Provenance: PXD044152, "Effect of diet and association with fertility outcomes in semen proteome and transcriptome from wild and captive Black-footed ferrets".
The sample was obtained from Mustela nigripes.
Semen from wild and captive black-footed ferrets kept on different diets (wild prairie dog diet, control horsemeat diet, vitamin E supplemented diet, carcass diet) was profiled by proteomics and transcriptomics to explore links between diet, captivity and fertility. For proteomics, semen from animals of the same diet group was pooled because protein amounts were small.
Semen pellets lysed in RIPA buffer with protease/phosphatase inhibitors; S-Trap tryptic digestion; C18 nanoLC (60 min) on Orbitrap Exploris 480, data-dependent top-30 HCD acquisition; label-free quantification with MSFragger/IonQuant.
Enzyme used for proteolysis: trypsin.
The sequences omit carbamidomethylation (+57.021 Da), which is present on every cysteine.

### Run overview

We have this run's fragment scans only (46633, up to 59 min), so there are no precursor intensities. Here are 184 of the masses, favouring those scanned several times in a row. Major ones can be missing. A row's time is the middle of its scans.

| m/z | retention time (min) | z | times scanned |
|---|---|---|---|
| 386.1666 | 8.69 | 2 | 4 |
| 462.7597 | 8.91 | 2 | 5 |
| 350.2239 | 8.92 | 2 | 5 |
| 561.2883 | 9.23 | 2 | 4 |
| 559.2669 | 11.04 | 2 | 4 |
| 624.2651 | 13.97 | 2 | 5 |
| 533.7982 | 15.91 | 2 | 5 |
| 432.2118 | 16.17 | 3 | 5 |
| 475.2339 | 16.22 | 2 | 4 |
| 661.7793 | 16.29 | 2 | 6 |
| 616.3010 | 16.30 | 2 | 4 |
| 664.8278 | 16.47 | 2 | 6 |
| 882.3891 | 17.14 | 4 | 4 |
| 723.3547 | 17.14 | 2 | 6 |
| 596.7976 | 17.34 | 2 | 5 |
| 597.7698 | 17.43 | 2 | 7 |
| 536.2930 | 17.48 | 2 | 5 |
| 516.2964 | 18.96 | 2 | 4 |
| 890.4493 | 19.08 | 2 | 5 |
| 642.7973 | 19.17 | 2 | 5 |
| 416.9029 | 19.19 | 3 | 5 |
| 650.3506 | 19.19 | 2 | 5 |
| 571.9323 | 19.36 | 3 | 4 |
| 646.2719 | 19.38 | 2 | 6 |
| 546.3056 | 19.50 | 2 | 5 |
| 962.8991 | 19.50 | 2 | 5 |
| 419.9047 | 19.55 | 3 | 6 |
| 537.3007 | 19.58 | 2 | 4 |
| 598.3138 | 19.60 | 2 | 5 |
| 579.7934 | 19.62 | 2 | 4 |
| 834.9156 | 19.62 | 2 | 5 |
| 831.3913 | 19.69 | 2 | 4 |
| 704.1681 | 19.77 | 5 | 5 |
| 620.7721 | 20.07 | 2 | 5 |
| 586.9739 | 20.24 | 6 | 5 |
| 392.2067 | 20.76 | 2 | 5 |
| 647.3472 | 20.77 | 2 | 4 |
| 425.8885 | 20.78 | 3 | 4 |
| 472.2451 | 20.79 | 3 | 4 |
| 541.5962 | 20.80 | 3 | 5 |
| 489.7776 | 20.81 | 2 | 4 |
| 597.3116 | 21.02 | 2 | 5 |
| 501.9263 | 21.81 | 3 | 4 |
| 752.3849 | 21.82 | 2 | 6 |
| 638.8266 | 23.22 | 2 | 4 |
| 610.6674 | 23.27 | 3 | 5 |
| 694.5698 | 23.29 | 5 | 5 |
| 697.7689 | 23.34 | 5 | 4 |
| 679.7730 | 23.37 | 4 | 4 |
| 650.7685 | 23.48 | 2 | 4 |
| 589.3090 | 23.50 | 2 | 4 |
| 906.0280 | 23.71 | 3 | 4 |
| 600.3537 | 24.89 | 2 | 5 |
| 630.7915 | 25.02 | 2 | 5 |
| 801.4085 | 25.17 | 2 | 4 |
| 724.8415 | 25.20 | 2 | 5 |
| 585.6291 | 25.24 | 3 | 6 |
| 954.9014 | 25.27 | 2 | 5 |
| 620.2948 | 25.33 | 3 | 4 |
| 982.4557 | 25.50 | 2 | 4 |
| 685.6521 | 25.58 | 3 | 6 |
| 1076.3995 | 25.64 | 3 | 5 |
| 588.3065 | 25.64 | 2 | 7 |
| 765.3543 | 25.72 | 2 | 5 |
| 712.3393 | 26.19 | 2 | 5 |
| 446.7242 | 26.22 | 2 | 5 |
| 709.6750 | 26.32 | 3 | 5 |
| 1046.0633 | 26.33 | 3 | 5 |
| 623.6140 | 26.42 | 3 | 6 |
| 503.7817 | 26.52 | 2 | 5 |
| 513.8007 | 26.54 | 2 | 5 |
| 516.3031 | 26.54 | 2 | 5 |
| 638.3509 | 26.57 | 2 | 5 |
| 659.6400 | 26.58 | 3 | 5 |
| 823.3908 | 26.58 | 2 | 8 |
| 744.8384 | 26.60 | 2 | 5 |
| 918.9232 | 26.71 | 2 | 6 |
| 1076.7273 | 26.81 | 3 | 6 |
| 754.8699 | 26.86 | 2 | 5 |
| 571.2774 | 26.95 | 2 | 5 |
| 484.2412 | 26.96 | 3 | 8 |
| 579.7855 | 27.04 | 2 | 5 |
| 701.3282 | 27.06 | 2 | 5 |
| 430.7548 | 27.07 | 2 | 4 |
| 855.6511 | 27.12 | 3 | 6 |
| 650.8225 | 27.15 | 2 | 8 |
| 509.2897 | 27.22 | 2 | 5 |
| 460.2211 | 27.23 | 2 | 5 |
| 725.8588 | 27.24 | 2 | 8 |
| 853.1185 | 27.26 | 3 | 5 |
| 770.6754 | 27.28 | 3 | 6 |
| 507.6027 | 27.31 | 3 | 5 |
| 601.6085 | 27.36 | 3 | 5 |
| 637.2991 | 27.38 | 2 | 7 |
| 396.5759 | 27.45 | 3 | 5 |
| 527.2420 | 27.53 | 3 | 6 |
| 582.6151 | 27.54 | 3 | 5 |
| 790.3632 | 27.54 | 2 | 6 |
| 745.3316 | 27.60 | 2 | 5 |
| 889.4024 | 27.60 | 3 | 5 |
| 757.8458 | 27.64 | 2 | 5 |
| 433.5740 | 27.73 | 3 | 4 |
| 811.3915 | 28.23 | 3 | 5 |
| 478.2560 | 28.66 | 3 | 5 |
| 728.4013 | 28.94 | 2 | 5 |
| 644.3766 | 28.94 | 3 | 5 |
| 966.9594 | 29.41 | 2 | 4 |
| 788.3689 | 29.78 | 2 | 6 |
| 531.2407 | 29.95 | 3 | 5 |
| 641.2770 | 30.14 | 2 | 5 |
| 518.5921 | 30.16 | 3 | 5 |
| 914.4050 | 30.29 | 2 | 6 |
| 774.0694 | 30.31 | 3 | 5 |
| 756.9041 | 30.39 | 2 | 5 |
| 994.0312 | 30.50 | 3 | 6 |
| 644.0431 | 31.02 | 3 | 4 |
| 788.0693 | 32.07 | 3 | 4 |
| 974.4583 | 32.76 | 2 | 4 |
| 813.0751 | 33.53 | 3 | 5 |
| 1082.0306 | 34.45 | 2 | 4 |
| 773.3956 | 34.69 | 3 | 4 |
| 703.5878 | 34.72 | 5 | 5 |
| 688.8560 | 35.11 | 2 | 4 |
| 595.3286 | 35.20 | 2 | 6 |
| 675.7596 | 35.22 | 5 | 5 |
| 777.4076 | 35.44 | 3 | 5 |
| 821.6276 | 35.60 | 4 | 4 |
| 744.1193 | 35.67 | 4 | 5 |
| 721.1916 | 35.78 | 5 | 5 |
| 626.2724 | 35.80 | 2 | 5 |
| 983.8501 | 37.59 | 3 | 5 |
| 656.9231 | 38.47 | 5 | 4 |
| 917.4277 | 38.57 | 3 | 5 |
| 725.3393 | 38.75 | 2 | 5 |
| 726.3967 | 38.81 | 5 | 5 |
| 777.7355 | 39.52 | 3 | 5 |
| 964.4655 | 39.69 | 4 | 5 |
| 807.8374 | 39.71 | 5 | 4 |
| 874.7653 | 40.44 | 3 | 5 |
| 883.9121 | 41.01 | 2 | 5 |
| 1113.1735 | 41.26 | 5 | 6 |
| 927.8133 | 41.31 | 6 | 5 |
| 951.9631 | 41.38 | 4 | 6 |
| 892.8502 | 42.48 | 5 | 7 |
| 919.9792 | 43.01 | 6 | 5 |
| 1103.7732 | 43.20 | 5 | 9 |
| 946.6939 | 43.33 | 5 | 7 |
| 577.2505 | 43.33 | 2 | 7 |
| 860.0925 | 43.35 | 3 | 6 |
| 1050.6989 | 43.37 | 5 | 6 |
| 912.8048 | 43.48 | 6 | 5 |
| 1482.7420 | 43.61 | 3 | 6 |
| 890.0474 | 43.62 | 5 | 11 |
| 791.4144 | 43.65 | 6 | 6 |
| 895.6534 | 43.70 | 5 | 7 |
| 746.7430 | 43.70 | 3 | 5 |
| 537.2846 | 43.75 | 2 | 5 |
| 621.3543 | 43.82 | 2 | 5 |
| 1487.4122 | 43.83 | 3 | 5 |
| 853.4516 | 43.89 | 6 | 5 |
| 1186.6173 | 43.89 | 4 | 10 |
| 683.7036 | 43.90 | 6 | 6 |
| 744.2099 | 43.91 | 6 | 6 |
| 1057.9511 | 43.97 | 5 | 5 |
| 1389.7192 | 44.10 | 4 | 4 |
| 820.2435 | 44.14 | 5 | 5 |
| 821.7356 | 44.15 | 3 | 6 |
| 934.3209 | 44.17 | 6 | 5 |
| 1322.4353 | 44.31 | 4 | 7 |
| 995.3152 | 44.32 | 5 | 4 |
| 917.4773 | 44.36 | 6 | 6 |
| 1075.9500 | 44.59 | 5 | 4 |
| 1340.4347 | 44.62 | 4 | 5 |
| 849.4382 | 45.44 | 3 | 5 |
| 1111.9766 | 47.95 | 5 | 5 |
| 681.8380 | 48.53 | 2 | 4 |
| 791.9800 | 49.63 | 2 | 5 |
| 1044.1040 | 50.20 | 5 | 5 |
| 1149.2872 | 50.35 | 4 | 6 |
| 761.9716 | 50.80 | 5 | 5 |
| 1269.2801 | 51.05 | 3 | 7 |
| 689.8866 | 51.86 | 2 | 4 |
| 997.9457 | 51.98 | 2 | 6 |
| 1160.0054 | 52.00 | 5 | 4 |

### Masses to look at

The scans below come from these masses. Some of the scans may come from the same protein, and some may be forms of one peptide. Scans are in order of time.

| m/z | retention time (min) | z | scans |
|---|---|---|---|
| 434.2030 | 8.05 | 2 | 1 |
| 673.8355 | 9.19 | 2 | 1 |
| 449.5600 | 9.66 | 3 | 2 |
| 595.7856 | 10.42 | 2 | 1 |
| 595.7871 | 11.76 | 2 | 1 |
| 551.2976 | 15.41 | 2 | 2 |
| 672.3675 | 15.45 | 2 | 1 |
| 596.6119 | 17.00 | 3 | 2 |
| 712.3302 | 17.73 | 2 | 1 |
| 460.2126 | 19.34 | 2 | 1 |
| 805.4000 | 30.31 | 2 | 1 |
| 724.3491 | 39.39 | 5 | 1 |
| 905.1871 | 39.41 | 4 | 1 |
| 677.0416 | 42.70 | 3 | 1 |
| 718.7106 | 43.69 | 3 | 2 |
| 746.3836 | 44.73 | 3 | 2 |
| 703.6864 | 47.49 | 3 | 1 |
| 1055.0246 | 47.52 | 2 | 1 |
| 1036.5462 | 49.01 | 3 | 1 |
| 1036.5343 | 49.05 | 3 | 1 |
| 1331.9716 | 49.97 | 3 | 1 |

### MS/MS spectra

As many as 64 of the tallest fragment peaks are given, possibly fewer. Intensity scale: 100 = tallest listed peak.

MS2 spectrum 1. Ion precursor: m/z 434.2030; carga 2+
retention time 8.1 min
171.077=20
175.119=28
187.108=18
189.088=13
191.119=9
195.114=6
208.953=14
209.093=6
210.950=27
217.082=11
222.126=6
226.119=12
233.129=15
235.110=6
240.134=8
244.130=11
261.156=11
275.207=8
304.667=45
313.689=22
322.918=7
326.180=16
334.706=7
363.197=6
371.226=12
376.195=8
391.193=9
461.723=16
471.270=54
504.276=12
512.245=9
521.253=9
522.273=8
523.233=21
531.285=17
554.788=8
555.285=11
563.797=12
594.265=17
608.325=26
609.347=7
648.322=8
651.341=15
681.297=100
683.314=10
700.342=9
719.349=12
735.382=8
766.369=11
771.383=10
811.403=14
Interpretation: SVSACSTR
Assignment confidence: 99%
Runners-up: none close
Protein: Keratin, type I cytoskeletal 13 (LOC101680039, A0A8U0V1K4, Mustela putorius) (or a close relative)
Labelled peaks: y1 175.119; y3 363.197; y4 523.233; y5 594.265; y6 681.297; b2 187.108

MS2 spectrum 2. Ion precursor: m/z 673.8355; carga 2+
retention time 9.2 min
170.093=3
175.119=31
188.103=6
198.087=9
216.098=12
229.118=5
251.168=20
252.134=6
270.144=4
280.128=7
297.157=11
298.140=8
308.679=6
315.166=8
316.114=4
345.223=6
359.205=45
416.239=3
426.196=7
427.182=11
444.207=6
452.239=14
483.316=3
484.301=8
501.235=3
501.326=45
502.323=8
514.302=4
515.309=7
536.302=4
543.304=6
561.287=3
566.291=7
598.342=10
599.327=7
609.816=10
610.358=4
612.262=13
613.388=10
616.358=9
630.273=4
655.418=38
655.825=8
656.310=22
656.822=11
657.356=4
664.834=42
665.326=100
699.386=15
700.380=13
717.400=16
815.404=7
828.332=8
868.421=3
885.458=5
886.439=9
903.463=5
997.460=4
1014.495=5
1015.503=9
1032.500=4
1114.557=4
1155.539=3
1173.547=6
Interpretation: QSVEADTN[Deamidated]GLRR
Assignment confidence: 99%
Runners-up: none close
Protein: Keratin, type I cytoskeletal 13 (LOC101680039, A0A8U0V1K4, Mustela putorius) (or a close relative)
Labelled peaks: y1 175.119; y4 501.326; y5 616.358; y6 717.400; y6^2+ 359.205; y8 903.463; y8^2+ 452.239; y9 1032.500; y10^2+ 566.291; y11^2+ 609.816; b2 216.098; b3 315.166; b4 444.207; b6 630.273; y4-H2O 483.316; y4-NH3 484.301; y5-NH3 599.327; y6-H2O 699.386; y6-NH3 700.380; y7-NH3 815.404; y8-H2O 885.458; y8-NH3 886.439; y9-H2O 1014.495; y10-NH3 1114.557; b2-H2O 198.087; b3-H2O 297.157; b3-NH3 298.140; b4-H2O 426.196; b4-NH3 427.182; b6-H2O 612.262; b8-H2O 828.332; b11-NH3 1155.539; a2 188.103; prec-H2O^2+ 664.834; prec-NH3^2+ 665.326; internal VE 229.118; internal EAD 316.114

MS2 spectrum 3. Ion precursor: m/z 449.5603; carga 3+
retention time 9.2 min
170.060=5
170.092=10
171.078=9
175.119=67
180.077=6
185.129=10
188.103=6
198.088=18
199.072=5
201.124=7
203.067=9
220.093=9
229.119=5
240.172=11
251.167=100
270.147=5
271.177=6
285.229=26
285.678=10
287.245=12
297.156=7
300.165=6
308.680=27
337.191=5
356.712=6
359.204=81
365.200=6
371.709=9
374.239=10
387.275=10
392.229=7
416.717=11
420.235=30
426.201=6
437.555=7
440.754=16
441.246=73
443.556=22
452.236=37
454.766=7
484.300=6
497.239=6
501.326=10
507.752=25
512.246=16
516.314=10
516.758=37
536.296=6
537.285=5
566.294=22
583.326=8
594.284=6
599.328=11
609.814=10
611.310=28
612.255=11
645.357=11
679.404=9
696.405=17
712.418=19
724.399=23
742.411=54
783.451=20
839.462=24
The same neutral mass as scan 2, in a different charge state and at about the same time. Recurring here: that scan's y1, y4, y6^2+, y8^2+, y10^2+ and y11^2+.
Interpretation: QSVEADTN[Deamidated]GLRR
Assignment confidence: 99%
Runners-up: none close
Protein: Keratin, type I cytoskeletal 13 (LOC101680039, A0A8U0V1K4, Mustela putorius) (or a close relative)
Labelled peaks: y1 175.119; y4 501.326; y4^2+ 251.167; y5^2+ 308.680; y6^2+ 359.204; y7^2+ 416.717; y8^2+ 452.236; y9^2+ 516.758; y10^2+ 566.294; y11^2+ 609.814; y4-NH3 484.300; y5-NH3 599.328; y5-NH3^2+ 300.165; y9-H2O^2+ 507.752; b2-H2O 198.088; b2-NH3 199.072; b3-H2O 297.156; b4-H2O 426.201; b5-H2O 497.239; a2 188.103; prec-H2O^3+ 443.556; internal VE-CO 201.124; internal VE 229.119

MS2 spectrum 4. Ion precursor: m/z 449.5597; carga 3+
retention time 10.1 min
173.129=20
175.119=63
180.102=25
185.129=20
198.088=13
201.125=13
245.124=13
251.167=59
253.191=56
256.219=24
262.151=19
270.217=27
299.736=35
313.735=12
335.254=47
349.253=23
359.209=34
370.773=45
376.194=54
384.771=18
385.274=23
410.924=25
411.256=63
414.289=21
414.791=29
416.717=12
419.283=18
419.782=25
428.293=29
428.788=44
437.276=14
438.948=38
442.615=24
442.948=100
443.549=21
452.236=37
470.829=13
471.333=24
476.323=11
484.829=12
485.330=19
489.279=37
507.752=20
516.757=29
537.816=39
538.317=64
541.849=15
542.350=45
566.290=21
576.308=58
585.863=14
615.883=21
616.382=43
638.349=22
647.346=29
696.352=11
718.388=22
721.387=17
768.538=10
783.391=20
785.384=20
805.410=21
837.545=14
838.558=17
Same neutral mass as scan 2, in a different charge state. Shared peaks include scan 2's y1, y8^2+ and y10^2+.
Interpretation: QSVEADTN[Deamidated]GLRR
Assignment confidence: 98%
Runners-up: none close
Protein: Keratin, type I cytoskeletal 13 (LOC101680039, A0A8U0V1K4, Mustela putorius) (or a close relative)
Labelled peaks: y1 175.119; y4^2+ 251.167; y7^2+ 416.717; y8^2+ 452.236; y9^2+ 516.757; y10^2+ 566.290; y9-H2O^2+ 507.752; b2-H2O 198.088

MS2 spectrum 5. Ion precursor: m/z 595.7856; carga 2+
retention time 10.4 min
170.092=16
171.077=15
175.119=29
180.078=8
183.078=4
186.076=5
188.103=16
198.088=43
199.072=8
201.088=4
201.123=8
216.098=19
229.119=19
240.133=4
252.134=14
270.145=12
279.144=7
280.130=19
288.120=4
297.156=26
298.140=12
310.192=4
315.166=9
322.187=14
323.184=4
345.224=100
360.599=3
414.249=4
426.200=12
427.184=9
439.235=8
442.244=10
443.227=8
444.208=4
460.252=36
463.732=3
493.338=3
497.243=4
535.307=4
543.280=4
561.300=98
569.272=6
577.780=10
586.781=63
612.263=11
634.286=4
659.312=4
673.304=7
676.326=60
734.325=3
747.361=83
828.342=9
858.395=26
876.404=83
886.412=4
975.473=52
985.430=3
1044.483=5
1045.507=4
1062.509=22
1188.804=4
Relative to scan 2, the neutral mass is about 156.10 Da lighter. The peaks in common include that scan's b2, b3, b4 and y1. Moved by the same mass: scan 2's y4 to 345.224 (y3 here), y5 to 460.252 (y4 here), y6 to 561.300 (y5 here), y8 to 747.361 (y7 here), y9 to 876.404 (y8 here).
Interpretation: QSVEADTN[Deamidated]GLR
Assignment confidence: 99%
Runners-up: none close
Protein: Keratin, type I cytoskeletal 13 (LOC101680039, A0A8U0V1K4, Mustela putorius) (or a close relative)
Labelled peaks: y1 175.119; y3 345.224; y4 460.252; y5 561.300; y6 676.326; y7 747.361; y8 876.404; y9 975.473; y10 1062.509; b2 216.098; b3 315.166; b4 444.208; y4-H2O 442.244; y4-NH3 443.227; y8-H2O 858.395; b2-H2O 198.088; b2-NH3 199.072; b3-H2O 297.156; b3-NH3 298.140; b4-H2O 426.200; b4-NH3 427.184; b6-H2O 612.263; b8-H2O 828.342; a2 188.103; prec-H2O^2+ 586.781; internal EA-H2O 183.078; internal EA 201.088; internal VE-CO 201.123; internal VE 229.119; internal ADT 288.120

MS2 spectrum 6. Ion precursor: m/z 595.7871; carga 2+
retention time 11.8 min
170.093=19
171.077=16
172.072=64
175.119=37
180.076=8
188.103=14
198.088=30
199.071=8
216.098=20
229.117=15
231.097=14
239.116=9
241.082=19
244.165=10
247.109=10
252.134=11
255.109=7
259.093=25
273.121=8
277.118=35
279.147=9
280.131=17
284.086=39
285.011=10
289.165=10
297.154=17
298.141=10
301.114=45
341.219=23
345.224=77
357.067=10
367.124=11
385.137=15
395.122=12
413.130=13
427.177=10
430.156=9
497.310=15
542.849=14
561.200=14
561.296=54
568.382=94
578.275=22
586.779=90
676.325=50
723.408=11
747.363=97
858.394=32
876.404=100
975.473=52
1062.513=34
Same precursor as scan 5. Shared peaks include scan 5's y1, y3, y5, y6, y7, y8, y9 and y10.
Interpretation: QSVEADTN[Deamidated]GLR
Assignment confidence: 98%
Runners-up: none close
Protein: Keratin, type I cytoskeletal 13 (LOC101680039, A0A8U0V1K4, Mustela putorius) (or a close relative)
Labelled peaks: y1 175.119; y3 345.224; y5 561.296; y6 676.325; y7 747.363; y8 876.404; y9 975.473; y10 1062.513; b2 216.098; y8-H2O 858.394; b2-H2O 198.088; b2-NH3 199.071; b3-H2O 297.154; b3-NH3 298.141; b4-NH3 427.177; a2 188.103; prec-H2O^2+ 586.779; internal VE 229.117

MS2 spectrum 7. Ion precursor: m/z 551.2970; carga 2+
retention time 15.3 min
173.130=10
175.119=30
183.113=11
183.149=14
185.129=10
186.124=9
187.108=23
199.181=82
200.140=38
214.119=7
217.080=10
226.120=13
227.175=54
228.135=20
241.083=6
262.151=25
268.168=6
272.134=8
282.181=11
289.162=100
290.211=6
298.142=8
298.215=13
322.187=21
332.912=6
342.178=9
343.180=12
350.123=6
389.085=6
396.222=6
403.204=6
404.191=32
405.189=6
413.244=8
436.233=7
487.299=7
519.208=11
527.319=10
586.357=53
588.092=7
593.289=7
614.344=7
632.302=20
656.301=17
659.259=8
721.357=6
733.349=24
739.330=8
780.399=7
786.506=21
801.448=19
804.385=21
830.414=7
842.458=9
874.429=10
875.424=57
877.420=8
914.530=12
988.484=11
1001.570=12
Interpretation: ILAATIDN[Deamidated]NR
Assignment confidence: 98%
Runners-up: none close
Protein: Keratin, type I cytoskeletal 13 (LOC101680039, A0A8U0V1K4, Mustela putorius) (or a close relative)
Labelled peaks: y1 175.119; y2 289.162; y3 404.191; y5 632.302; y6 733.349; y7 804.385; y8 875.424; b2 227.175; b3 298.215; y2-NH3 272.134; a2 199.181; internal LA 185.129

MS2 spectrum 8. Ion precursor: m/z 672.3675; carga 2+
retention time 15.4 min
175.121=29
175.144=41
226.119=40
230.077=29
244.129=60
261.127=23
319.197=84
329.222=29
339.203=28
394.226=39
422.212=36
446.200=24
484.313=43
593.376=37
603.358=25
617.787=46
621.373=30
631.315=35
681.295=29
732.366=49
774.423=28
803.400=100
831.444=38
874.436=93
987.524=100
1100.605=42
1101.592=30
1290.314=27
Interpretation: DKILAATIDNNR
Assignment confidence: 99%
Runners-up: none close
Protein: Keratin, type I cytoskeletal 13 (LOC101680039, A0A8U0V1K4, Mustela putorius) (or a close relative)
Labelled peaks: y1 175.121; y5 631.315; y6 732.366; y7 803.400; y8 874.436; y9 987.524; y10 1100.605; b2 244.129; b2-H2O 226.119; b3-H2O 339.203; a3 329.222; internal DN 230.077

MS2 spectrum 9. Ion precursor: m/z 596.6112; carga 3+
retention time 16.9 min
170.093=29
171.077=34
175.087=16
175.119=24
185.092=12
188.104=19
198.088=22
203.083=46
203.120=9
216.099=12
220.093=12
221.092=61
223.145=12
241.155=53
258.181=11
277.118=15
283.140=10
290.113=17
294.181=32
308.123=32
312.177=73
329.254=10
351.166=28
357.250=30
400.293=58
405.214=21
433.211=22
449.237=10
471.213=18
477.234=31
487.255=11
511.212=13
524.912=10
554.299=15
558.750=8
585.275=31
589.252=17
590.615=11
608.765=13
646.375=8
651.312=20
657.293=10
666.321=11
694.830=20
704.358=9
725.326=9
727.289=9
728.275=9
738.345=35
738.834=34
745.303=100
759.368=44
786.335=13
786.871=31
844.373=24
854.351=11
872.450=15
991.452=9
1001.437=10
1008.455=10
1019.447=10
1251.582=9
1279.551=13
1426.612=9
Interpretation: QSPSSPERDYSPYFK
Assignment confidence: 90%
Runners-up: none close
Protein: Keratin, type I cytoskeletal 13 (LOC101680039, A0A8U0V1K4, Mustela putorius) (or a close relative)
Labelled peaks: y2 294.181; y4 554.299; y10^2+ 651.312; y11^2+ 694.830; y12^2+ 738.345; y13^2+ 786.871; b2 216.099; b2-H2O 198.088; b11-H2O^2+ 608.765; b12-H2O^2+ 657.293; a2 188.104; prec-H2O^3+ 590.615

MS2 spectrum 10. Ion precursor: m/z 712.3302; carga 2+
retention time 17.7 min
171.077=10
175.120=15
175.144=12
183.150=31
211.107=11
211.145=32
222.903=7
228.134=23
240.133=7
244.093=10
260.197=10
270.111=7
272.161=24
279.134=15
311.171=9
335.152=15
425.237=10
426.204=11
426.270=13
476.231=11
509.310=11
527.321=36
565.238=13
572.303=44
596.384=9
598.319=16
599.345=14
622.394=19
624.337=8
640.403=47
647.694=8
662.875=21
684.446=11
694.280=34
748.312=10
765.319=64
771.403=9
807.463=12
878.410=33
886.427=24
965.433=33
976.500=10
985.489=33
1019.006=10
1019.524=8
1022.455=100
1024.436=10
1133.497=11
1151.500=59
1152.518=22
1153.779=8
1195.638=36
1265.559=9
Interpretation: TGLEGSLAETECR as its M+1 isotope
Assignment confidence: 99%
Runners-up: none close
Protein: a variant or close relative of Keratin, type I cytoskeletal 13 (LOC101680039, A0A8U0V1K4, Mustela putorius)
Labelled peaks: y1 175.120; y2 335.152; y4 565.238; y5 694.280; y6 765.319; y7 878.410; y8 965.433; y9 1022.455; y10 1151.500; b3 272.161; y10-H2O 1133.497

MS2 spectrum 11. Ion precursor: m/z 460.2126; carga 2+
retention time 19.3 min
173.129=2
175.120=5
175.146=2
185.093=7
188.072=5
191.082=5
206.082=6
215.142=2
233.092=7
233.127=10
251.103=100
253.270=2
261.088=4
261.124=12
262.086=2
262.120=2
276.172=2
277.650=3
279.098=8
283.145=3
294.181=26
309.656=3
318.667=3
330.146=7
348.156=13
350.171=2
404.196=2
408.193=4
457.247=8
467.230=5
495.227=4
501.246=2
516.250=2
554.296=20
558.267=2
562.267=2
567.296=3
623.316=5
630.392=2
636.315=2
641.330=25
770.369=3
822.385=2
Interpretation: DYSPYFK
Assignment confidence: 90%
Runners-up: none close
Protein: Keratin, type I cytoskeletal 13 (LOC101680039, A0A8U0V1K4, Mustela putorius) (or a close relative)
Labelled peaks: y2 294.181; y3 457.247; y4 554.296; y4^2+ 277.650; y5 641.330; b2 279.098; y2-H2O 276.172; y5-H2O 623.316; b2-H2O 261.088; a2 251.103; internal SP 185.093; internal PY-CO 233.127; internal PY 261.124; internal YSP-H2O 330.146; internal YSP 348.156; internal PYF 408.193; internal SPYF 495.227

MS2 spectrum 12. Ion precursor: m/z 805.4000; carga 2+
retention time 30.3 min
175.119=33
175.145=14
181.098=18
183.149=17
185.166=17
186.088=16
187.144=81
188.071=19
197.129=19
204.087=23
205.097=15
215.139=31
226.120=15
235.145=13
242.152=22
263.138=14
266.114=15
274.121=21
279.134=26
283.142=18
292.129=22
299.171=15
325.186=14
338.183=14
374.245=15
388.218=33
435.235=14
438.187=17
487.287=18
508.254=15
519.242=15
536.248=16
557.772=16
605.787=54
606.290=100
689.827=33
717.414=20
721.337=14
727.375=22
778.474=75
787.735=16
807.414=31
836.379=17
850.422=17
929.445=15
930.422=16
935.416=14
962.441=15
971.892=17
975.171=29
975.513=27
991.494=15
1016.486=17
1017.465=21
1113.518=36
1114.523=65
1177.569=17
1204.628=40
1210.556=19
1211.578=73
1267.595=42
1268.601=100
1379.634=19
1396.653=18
Interpretation: TIQGPPSSDYIFER
Assignment confidence: 99%
Runners-up: none close
Protein: Ornithine aminotransferase (OAT, M3XUH0, Mustela putorius)
Labelled peaks: y1 175.119; y5 727.375; y7 929.445; y9 1113.518; y10^2+ 605.787; y11 1267.595; b2 215.139; b2-H2O 197.129; b3-H2O 325.186; a2 187.144; internal QGP 283.142; internal IQG 299.171

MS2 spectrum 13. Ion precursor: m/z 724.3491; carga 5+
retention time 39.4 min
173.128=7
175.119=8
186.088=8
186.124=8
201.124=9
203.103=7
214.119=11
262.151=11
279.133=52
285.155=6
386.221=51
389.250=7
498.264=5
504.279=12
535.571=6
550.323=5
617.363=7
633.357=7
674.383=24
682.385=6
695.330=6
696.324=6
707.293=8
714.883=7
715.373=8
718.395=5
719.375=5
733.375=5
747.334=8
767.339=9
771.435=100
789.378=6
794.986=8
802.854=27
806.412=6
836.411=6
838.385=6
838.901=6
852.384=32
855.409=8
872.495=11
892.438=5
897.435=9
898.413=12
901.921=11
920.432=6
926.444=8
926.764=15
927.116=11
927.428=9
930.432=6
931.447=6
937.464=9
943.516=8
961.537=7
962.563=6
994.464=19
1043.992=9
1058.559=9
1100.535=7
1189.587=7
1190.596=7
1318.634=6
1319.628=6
Interpretation: KNHEEEMKEFSSQVVGQVNVEMDATPGIDLTR
Assignment confidence: 99%
Runners-up: none close
Protein: Keratin, type I cytoskeletal 13 (LOC101680039, A0A8U0V1K4, Mustela putorius) (or a close relative)
Labelled peaks: y1 175.119; y3 389.250; y4 504.279; y5 617.363; y6 674.383; y7 771.435; y7^2+ 386.221; y8 872.495; y9 943.516; y10 1058.559; y11 1189.587; y12 1318.634; b6 767.339; b13^2+ 802.854; b13^3+ 535.571; b14^2+ 852.384; b15^2+ 901.921; b16^2+ 930.432; b17^2+ 994.464; b18^2+ 1043.992; b18^3+ 696.324; y3-H2O^2+ 186.124; internal GQ 186.088; internal VN 214.119; internal VGQ 285.155; y11 M+1 1190.596; y12 M+1 1319.628

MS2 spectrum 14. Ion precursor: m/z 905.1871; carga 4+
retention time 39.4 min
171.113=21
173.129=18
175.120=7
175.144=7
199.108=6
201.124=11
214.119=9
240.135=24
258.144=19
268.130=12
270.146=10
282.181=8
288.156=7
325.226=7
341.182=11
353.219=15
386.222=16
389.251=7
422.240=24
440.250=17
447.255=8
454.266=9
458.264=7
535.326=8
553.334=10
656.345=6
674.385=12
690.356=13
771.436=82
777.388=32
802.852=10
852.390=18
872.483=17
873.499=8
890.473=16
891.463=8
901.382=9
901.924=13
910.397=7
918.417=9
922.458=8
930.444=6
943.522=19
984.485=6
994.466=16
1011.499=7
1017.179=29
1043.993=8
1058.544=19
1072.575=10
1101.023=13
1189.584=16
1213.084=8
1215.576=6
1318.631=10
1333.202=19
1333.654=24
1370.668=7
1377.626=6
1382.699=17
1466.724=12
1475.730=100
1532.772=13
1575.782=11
The same neutral mass as scan 13, at another charge and at about the same time. The peaks in common include that scan's y6, y7, y7^2+, y8, y9, y10, y11 and y12.
Interpretation: KNHEEEMKEFSSQVVGQVNVEMDATPGIDLTR
Assignment confidence: 99%
Runners-up: none close
Protein: Keratin, type I cytoskeletal 13 (LOC101680039, A0A8U0V1K4, Mustela putorius) (or a close relative)
Labelled peaks: y1 175.120; y3 389.251; y6 674.385; y7 771.436; y7^2+ 386.222; y8 872.483; y9 943.522; y10 1058.544; y11 1189.584; y12 1318.631; b13^2+ 802.852; b14^2+ 852.390; b15^2+ 901.924; b16^2+ 930.444; b17^2+ 994.466; b18^2+ 1043.993; b19^2+ 1101.023; internal ATP 270.146

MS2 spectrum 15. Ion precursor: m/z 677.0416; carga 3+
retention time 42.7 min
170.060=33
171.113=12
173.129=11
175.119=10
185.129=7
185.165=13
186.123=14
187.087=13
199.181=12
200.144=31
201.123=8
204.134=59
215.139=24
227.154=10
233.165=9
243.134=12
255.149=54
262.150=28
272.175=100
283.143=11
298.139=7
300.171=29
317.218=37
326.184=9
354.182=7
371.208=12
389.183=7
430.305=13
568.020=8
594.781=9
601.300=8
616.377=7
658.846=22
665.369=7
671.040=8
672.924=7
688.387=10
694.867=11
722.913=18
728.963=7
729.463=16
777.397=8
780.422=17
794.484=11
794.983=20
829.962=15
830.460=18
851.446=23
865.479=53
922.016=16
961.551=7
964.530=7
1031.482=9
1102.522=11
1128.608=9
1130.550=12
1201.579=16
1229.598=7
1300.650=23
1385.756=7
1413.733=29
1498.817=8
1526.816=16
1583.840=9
Interpretation: WLAVDYEGVRPDVVLLGK
Assignment confidence: 90%
Runners-up: none close
Protein: Ornithine aminotransferase (OAT, M3XUH0, Mustela putorius)
Labelled peaks: y2 204.134; y3 317.218; y4 430.305; y13^2+ 722.913; y14^2+ 780.422; y15^2+ 829.962; y16^2+ 865.479; y17^2+ 922.016; b2 300.171; b3 371.208; y2-H2O 186.123; a2 272.175; prec-H2O^3+ 671.040; y15^2+ M+1 830.460

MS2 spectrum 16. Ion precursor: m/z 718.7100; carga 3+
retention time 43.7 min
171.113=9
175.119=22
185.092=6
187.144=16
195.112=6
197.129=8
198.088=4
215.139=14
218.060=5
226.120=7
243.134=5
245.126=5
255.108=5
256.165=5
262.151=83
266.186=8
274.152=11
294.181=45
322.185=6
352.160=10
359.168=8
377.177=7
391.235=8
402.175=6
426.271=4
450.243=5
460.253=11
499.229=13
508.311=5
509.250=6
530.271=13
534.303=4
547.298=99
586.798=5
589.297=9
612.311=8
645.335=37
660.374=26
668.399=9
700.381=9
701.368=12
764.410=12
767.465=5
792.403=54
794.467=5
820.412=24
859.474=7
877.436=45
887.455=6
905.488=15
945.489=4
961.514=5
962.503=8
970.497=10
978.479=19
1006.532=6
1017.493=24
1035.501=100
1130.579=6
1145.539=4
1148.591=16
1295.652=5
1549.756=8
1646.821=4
Interpretation: VAIAALEVLEEENLAENAQK
Assignment confidence: 90%
Runners-up: none close
Protein: Ornithine aminotransferase (OAT, M3XUH0, Mustela putorius)
Labelled peaks: y4 460.253; y5 589.297; y8 887.455; y10 1145.539; b2 171.113; b5 426.271; b7 668.399; b8 767.465; b3-H2O 266.186

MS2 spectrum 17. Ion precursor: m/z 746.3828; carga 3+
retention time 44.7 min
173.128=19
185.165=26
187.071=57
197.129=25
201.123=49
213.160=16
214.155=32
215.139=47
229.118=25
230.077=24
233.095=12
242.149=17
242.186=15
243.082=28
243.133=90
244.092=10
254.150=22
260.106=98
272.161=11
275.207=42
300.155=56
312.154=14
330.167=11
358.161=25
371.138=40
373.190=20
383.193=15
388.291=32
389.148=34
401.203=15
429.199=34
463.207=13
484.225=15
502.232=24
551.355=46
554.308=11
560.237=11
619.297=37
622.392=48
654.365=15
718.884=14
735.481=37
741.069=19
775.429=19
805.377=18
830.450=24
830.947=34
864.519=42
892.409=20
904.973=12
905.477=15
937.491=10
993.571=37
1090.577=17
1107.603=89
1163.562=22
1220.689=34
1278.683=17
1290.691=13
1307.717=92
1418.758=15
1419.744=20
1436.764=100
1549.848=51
Interpretation: ADLEMQIESLNEELAYLKK
Assignment confidence: 99%
Runners-up: none close
Protein: Keratin, type I cytoskeletal 13 (LOC101680039, A0A8U0V1K4, Mustela putorius) (or a close relative)
Labelled peaks: y2 275.207; y3 388.291; y4 551.355; y5 622.392; y6 735.481; y7 864.519; y8 993.571; y9 1107.603; y9^2+ 554.308; y10 1220.689; y11 1307.717; y11^2+ 654.365; y12 1436.764; y12^2+ 718.884; y13 1549.848; y13^2+ 775.429; y15^2+ 904.973; b2 187.071; b3 300.155; b4 429.199; b5 560.237; y9-NH3 1090.577; y11-NH3 1290.691; y12-H2O 1418.758; y12-NH3 1419.744; y14-H2O^2+ 830.450; y14-NH3^2+ 830.947; a3 272.161; a4 401.203; internal SL-CO 173.128; internal SL 201.123; internal QI-CO 214.155; internal LE-CO 215.139; internal DL 229.118; internal QI 242.149; internal LK 242.186; internal LE 243.133; internal NE 244.092; internal MQ 260.106; internal IES-H2O 312.154; internal IES 330.167; internal DLE 358.161; internal EMQ-H2O 371.138; internal MQI 373.190; internal EMQ 389.148; internal LEMQ 502.232; y15^2+ M+1 905.477
Apparently also in the isolation window: DNVANTYVVVGITSWGVGCAR (3+, m/z 746.70): b2 230.077; y4 463.207; y6 619.297; y7 805.377; y8 892.409; y11 1163.562

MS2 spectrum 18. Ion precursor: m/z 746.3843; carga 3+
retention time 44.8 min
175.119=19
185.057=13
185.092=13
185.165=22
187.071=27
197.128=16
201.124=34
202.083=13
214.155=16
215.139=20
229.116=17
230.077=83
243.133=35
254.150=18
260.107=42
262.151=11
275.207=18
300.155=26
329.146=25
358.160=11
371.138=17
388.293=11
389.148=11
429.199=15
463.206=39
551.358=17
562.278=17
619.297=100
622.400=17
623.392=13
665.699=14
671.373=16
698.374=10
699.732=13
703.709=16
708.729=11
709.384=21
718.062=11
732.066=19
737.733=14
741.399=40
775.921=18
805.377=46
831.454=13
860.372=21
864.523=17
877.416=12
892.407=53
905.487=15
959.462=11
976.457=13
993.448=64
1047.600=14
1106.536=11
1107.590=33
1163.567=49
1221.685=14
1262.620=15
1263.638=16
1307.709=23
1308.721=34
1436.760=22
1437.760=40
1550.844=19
The same precursor as scan 17 and at about the same time. The peaks in common include scan 17's y2, y3, y4, y5, y7, y9, y11 and y12.
Interpretation: ADLEMQIESLNEELAYLKK
Assignment confidence: 99%
Runners-up: none close
Protein: Keratin, type I cytoskeletal 13 (LOC101680039, A0A8U0V1K4, Mustela putorius) (or a close relative)
Labelled peaks: y2 275.207; y3 388.293; y4 551.358; y5 622.400; y7 864.523; y9 1107.590; y11 1307.709; y12 1436.760; b2 187.071; b3 300.155; b4 429.199; y11 M+1 1308.721
Apparently also in the isolation window: DNVANTYVVVGITSWGVGCAR (3+, m/z 746.70): y1 175.119; b2 230.077; b3 329.146; y4 463.206; y5 562.278; y6 619.297; y7 805.377; y8 892.407; y10 1106.536; y11 1163.567

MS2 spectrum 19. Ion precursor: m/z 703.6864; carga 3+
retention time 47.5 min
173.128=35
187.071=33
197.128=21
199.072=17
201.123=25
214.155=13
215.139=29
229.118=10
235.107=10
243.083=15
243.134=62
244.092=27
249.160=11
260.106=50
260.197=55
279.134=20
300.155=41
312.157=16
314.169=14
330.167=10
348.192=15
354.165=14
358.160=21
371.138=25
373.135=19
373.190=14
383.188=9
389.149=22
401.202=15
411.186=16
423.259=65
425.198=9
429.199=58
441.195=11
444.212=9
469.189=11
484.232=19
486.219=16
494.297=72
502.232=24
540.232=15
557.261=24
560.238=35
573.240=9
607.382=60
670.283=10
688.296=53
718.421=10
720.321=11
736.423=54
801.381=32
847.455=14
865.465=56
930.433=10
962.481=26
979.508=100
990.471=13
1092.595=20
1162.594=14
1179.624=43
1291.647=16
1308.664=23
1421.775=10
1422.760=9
Relative to scan 17, this peptide measures about 128.09 Da lighter. Shared peaks include that scan's b2, b3, b4 and b5. Moved by the same mass: scan 17's y3 to 260.197 (y2 here), y4 to 423.259 (y3 here), y5 to 494.297 (y4 here), y6 to 607.382 (y5 here), y7 to 736.423 (y6 here).
Interpretation: ADLEMQIESLNEELAYLK
Assignment confidence: 99%
Runners-up: none close
Protein: Keratin, type I cytoskeletal 13 (LOC101680039, A0A8U0V1K4, Mustela putorius) (or a close relative)
Labelled peaks: y2 260.197; y3 423.259; y4 494.297; y5 607.382; y6 736.423; y7 865.465; y8 979.508; y9 1092.595; y10 1179.624; y11 1308.664; b2 187.071; b3 300.155; b4 429.199; b5 560.238; b6 688.296; b7 801.381; y7-H2O 847.455; y8-NH3 962.481; y10-NH3 1162.594; y11-NH3 1291.647; b4-H2O 411.186; b6-H2O 670.283; a4 401.202; internal SL-CO 173.128; internal SL 201.123; internal LE-CO 215.139; internal DL 229.118; internal AY 235.107; internal LE 243.134; internal NE 244.092; internal MQ 260.106; internal IES-H2O 312.157; internal ELA 314.169; internal IES 330.167; internal LAY 348.192; internal DLE 358.160; internal EMQ-H2O 371.138; internal NEE 373.135; internal MQI 373.190; internal EMQ 389.149; internal ESLN 444.212; internal LNEE 486.219; internal LEMQ 502.232

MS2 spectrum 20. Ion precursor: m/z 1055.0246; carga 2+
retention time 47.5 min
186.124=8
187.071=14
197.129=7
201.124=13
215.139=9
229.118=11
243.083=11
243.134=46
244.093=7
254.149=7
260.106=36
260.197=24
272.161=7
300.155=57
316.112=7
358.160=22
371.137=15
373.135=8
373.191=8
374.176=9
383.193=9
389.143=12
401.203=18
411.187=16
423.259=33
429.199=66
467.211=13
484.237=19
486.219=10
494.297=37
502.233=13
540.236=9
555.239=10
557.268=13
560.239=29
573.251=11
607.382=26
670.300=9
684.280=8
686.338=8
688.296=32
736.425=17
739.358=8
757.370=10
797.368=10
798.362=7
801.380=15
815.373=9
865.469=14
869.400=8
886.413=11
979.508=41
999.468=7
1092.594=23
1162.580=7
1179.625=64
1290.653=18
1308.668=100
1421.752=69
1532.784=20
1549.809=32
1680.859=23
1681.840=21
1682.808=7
The same neutral mass as scan 19, at another charge and at about the same time. Recurring here: scan 19's y4, y5, y6, y7, y8, y9, y10 and y11.
Interpretation: ADLEMQIESLNEELAYLK
Assignment confidence: 99%
Runners-up: none close
Protein: Keratin, type I cytoskeletal 13 (LOC101680039, A0A8U0V1K4, Mustela putorius) (or a close relative)
Labelled peaks: y2 260.197; y3 423.259; y4 494.297; y5 607.382; y6 736.425; y7 865.469; y8 979.508; y9 1092.594; y10 1179.625; y11 1308.668; y12 1421.752; y13 1549.809; y14 1680.859; b2 187.071; b3 300.155; b4 429.199; b5 560.239; b6 688.296; b7 801.380; y11-H2O 1290.653; y13-NH3 1532.784; b4-H2O 411.187; a3 272.161; a4 401.203; internal SL 201.124; internal LE-CO 215.139; internal DL 229.118; internal LE 243.134; internal NE 244.093; internal MQ 260.106; internal DLE 358.160; internal NEE 373.135; internal MQI 373.191; internal LEM 374.176; internal LNEE 486.219; internal LEMQ 502.233

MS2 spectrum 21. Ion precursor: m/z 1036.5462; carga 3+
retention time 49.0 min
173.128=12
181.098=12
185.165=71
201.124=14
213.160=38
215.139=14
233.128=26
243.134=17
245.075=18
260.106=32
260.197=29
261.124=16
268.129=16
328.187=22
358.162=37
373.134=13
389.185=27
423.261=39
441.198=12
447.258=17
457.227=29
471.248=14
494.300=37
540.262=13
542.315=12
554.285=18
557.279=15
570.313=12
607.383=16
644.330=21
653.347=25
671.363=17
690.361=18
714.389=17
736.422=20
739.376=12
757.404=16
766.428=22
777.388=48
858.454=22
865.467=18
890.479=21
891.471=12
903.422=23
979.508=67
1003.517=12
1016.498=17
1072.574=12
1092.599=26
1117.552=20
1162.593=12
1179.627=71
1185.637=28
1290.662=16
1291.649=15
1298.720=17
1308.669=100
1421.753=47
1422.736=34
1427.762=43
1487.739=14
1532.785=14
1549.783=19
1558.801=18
Relative to scan 19, the neutral mass is about 998.58 Da heavier. Shared peaks include that scan's y4, y5, y6, y7, y8, y9, y10 and y11. Shifted by that mass: scan 19's b2 to 1185.637 (b11 here), b3 to 1298.720 (b12 here), b4 to 1427.762 (b13 here), b5 to 1558.801 (b14 here).
Interpretation: VLDELTLSKADLEMQIESLNEELAYLK
Assignment confidence: 90%
Runners-up: none close
Protein: Keratin, type I cytoskeletal 13 (LOC101680039, A0A8U0V1K4, Mustela putorius) (or a close relative)
Labelled peaks: y2 260.197; y3 423.261; y4 494.300; y5 607.383; y6 736.422; y7 865.467; y8 979.508; y9 1092.599; y10 1179.627; y11 1308.669; y12 1421.753; y20^2+ 1162.593; y26^3+ 1003.517; b2 213.160; b3 328.187; b4 457.227; b5 570.313; b6 671.363; b11 1185.637; b12 1298.720; b13 1427.762; b13^2+ 714.389; b14 1558.801; y11-H2O 1290.662; y11-NH3 1291.649; y13-NH3 1532.785; b6-H2O 653.347; b7-H2O 766.428; b16-H2O^2+ 891.471; a2 185.165; a5 542.315; internal LS-CO 173.128; internal LS 201.124; internal LT 215.139; internal EL 243.134; internal DE 245.075; internal MQ 260.106; internal LDE 358.162; internal NEE 373.134; internal LDEL 471.248

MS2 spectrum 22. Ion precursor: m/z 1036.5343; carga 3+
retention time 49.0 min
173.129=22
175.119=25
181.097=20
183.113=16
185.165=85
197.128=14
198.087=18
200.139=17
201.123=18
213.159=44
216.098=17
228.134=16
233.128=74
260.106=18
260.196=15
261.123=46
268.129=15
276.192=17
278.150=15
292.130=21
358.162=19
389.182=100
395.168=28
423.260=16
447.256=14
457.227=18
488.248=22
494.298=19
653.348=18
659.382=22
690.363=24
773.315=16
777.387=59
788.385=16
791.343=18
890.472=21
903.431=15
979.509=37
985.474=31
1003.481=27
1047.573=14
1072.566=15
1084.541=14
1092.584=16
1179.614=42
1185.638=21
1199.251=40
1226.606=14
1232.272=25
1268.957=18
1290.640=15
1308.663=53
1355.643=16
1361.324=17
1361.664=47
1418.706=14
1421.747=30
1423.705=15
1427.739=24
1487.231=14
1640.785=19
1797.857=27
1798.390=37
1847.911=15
The same precursor as scan 21 and at about the same time. The peaks in common include that scan's y2, y3, y4, y8, y9, y10, y11 and y12.
Interpretation: VLDELTLSKADLEMQIESLNEELAYLK
Assignment confidence: 90%
Runners-up: none close
Protein: Keratin, type I cytoskeletal 13 (LOC101680039, A0A8U0V1K4, Mustela putorius) (or a close relative)
Labelled peaks: y2 260.196; y3 423.260; y4 494.298; y8 979.509; y9 1092.584; y10 1179.614; y11 1308.663; y12 1421.747; b2 213.159; b4 457.227; b11 1185.638; b13 1427.739; y11-H2O 1290.640; b6-H2O 653.348; a2 185.165; internal LDE 358.162

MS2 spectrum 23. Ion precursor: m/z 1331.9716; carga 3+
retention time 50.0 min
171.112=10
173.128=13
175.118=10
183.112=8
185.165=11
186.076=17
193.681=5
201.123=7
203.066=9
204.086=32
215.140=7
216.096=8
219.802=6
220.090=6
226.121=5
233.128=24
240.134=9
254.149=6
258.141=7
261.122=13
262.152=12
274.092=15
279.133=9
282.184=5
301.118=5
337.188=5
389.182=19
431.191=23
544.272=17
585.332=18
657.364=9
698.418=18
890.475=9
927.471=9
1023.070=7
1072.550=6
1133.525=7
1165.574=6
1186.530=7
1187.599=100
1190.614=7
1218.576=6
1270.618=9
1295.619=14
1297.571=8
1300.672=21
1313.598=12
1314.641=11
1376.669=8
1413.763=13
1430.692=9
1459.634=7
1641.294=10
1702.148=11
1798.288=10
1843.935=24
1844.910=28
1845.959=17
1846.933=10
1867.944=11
Interpretation: TLSAISSSTDPSSYDGFGPFMPGFEIIPYNDLPALER as its M+2 isotope
Assignment confidence: 60%
Runners-up: something else [40%]
Protein: Ornithine aminotransferase (OAT, M3XUH0, Mustela putorius), if the peptide is right
Labelled peaks: y1 175.118; y5 585.332; y6 698.418; y8 927.471; y10 1187.599; y11 1300.672; y12 1413.763; y16 1843.935; b2 215.140; y9-H2O 1072.550; internal PGFE 431.191; internal PGFEI 544.272

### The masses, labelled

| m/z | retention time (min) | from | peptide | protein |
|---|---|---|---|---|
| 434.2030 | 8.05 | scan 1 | SVSACSTR | Keratin, type I cytoskeletal 13 (A0A8U0V1K4) (or a close relative) |
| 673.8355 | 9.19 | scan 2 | QSVEADTN[Deamidated]GLRR | Keratin, type I cytoskeletal 13 (A0A8U0V1K4) (or a close relative) |
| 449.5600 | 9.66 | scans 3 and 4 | QSVEADTN[Deamidated]GLRR | Keratin, type I cytoskeletal 13 (A0A8U0V1K4) (or a close relative) |
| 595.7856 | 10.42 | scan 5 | QSVEADTN[Deamidated]GLR | Keratin, type I cytoskeletal 13 (A0A8U0V1K4) (or a close relative) |
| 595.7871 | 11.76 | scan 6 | QSVEADTN[Deamidated]GLR | Keratin, type I cytoskeletal 13 (A0A8U0V1K4) (or a close relative) |
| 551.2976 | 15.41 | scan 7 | ILAATIDN[Deamidated]NR | Keratin, type I cytoskeletal 13 (A0A8U0V1K4) (or a close relative) |
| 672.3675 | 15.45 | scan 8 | DKILAATIDNNR | Keratin, type I cytoskeletal 13 (A0A8U0V1K4) (or a close relative) |
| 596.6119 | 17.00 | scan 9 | QSPSSPERDYSPYFK | Keratin, type I cytoskeletal 13 (A0A8U0V1K4) (or a close relative) |
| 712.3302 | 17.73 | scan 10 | TGLEGSLAETECR as its M+1 isotope | a variant or close relative of Keratin, type I cytoskeletal 13 (A0A8U0V1K4) |
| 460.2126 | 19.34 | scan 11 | DYSPYFK | Keratin, type I cytoskeletal 13 (A0A8U0V1K4) (or a close relative) |
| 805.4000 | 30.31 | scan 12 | TIQGPPSSDYIFER | OAT |
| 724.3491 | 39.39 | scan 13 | KNHEEEMKEFSSQVVGQVNVEMDATPGIDLTR | Keratin, type I cytoskeletal 13 (A0A8U0V1K4) (or a close relative) |
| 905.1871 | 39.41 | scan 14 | KNHEEEMKEFSSQVVGQVNVEMDATPGIDLTR | Keratin, type I cytoskeletal 13 (A0A8U0V1K4) (or a close relative) |
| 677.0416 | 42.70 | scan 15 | WLAVDYEGVRPDVVLLGK | OAT |
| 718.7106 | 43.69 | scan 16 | VAIAALEVLEEENLAENAQK | OAT |
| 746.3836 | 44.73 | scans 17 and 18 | ADLEMQIESLNEELAYLKK | Keratin, type I cytoskeletal 13 (A0A8U0V1K4) (or a close relative) |
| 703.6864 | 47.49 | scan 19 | ADLEMQIESLNEELAYLK | Keratin, type I cytoskeletal 13 (A0A8U0V1K4) (or a close relative) |
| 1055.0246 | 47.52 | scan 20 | ADLEMQIESLNEELAYLK | Keratin, type I cytoskeletal 13 (A0A8U0V1K4) (or a close relative) |
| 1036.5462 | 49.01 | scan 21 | VLDELTLSKADLEMQIESLNEELAYLK | Keratin, type I cytoskeletal 13 (A0A8U0V1K4) (or a close relative) |
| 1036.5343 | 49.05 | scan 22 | VLDELTLSKADLEMQIESLNEELAYLK | Keratin, type I cytoskeletal 13 (A0A8U0V1K4) (or a close relative) |
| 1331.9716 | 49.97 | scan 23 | TLSAISSSTDPSSYDGFGPFMPGFEIIPYNDLPALER as its M+2 isotope (uncertain) | OAT, if the peptide is right |

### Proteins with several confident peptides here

- Scans 1, 2, 3, 4, 5, 6, 7, 8, 9, 10, 11, 13, 14, 17, 18, 19, 20, 21 and 22: 12 peptides of Keratin, type I cytoskeletal 13 (LOC101680039, A0A8U0V1K4, Mustela putorius) or of its close relatives.
- Scans 12, 15 and 16: 3 peptides of Ornithine aminotransferase (OAT, M3XUH0, Mustela putorius). These scans cover residues 33-46, 275-292 and 332-351 of its 439 residues. Scan 23 may belong here too.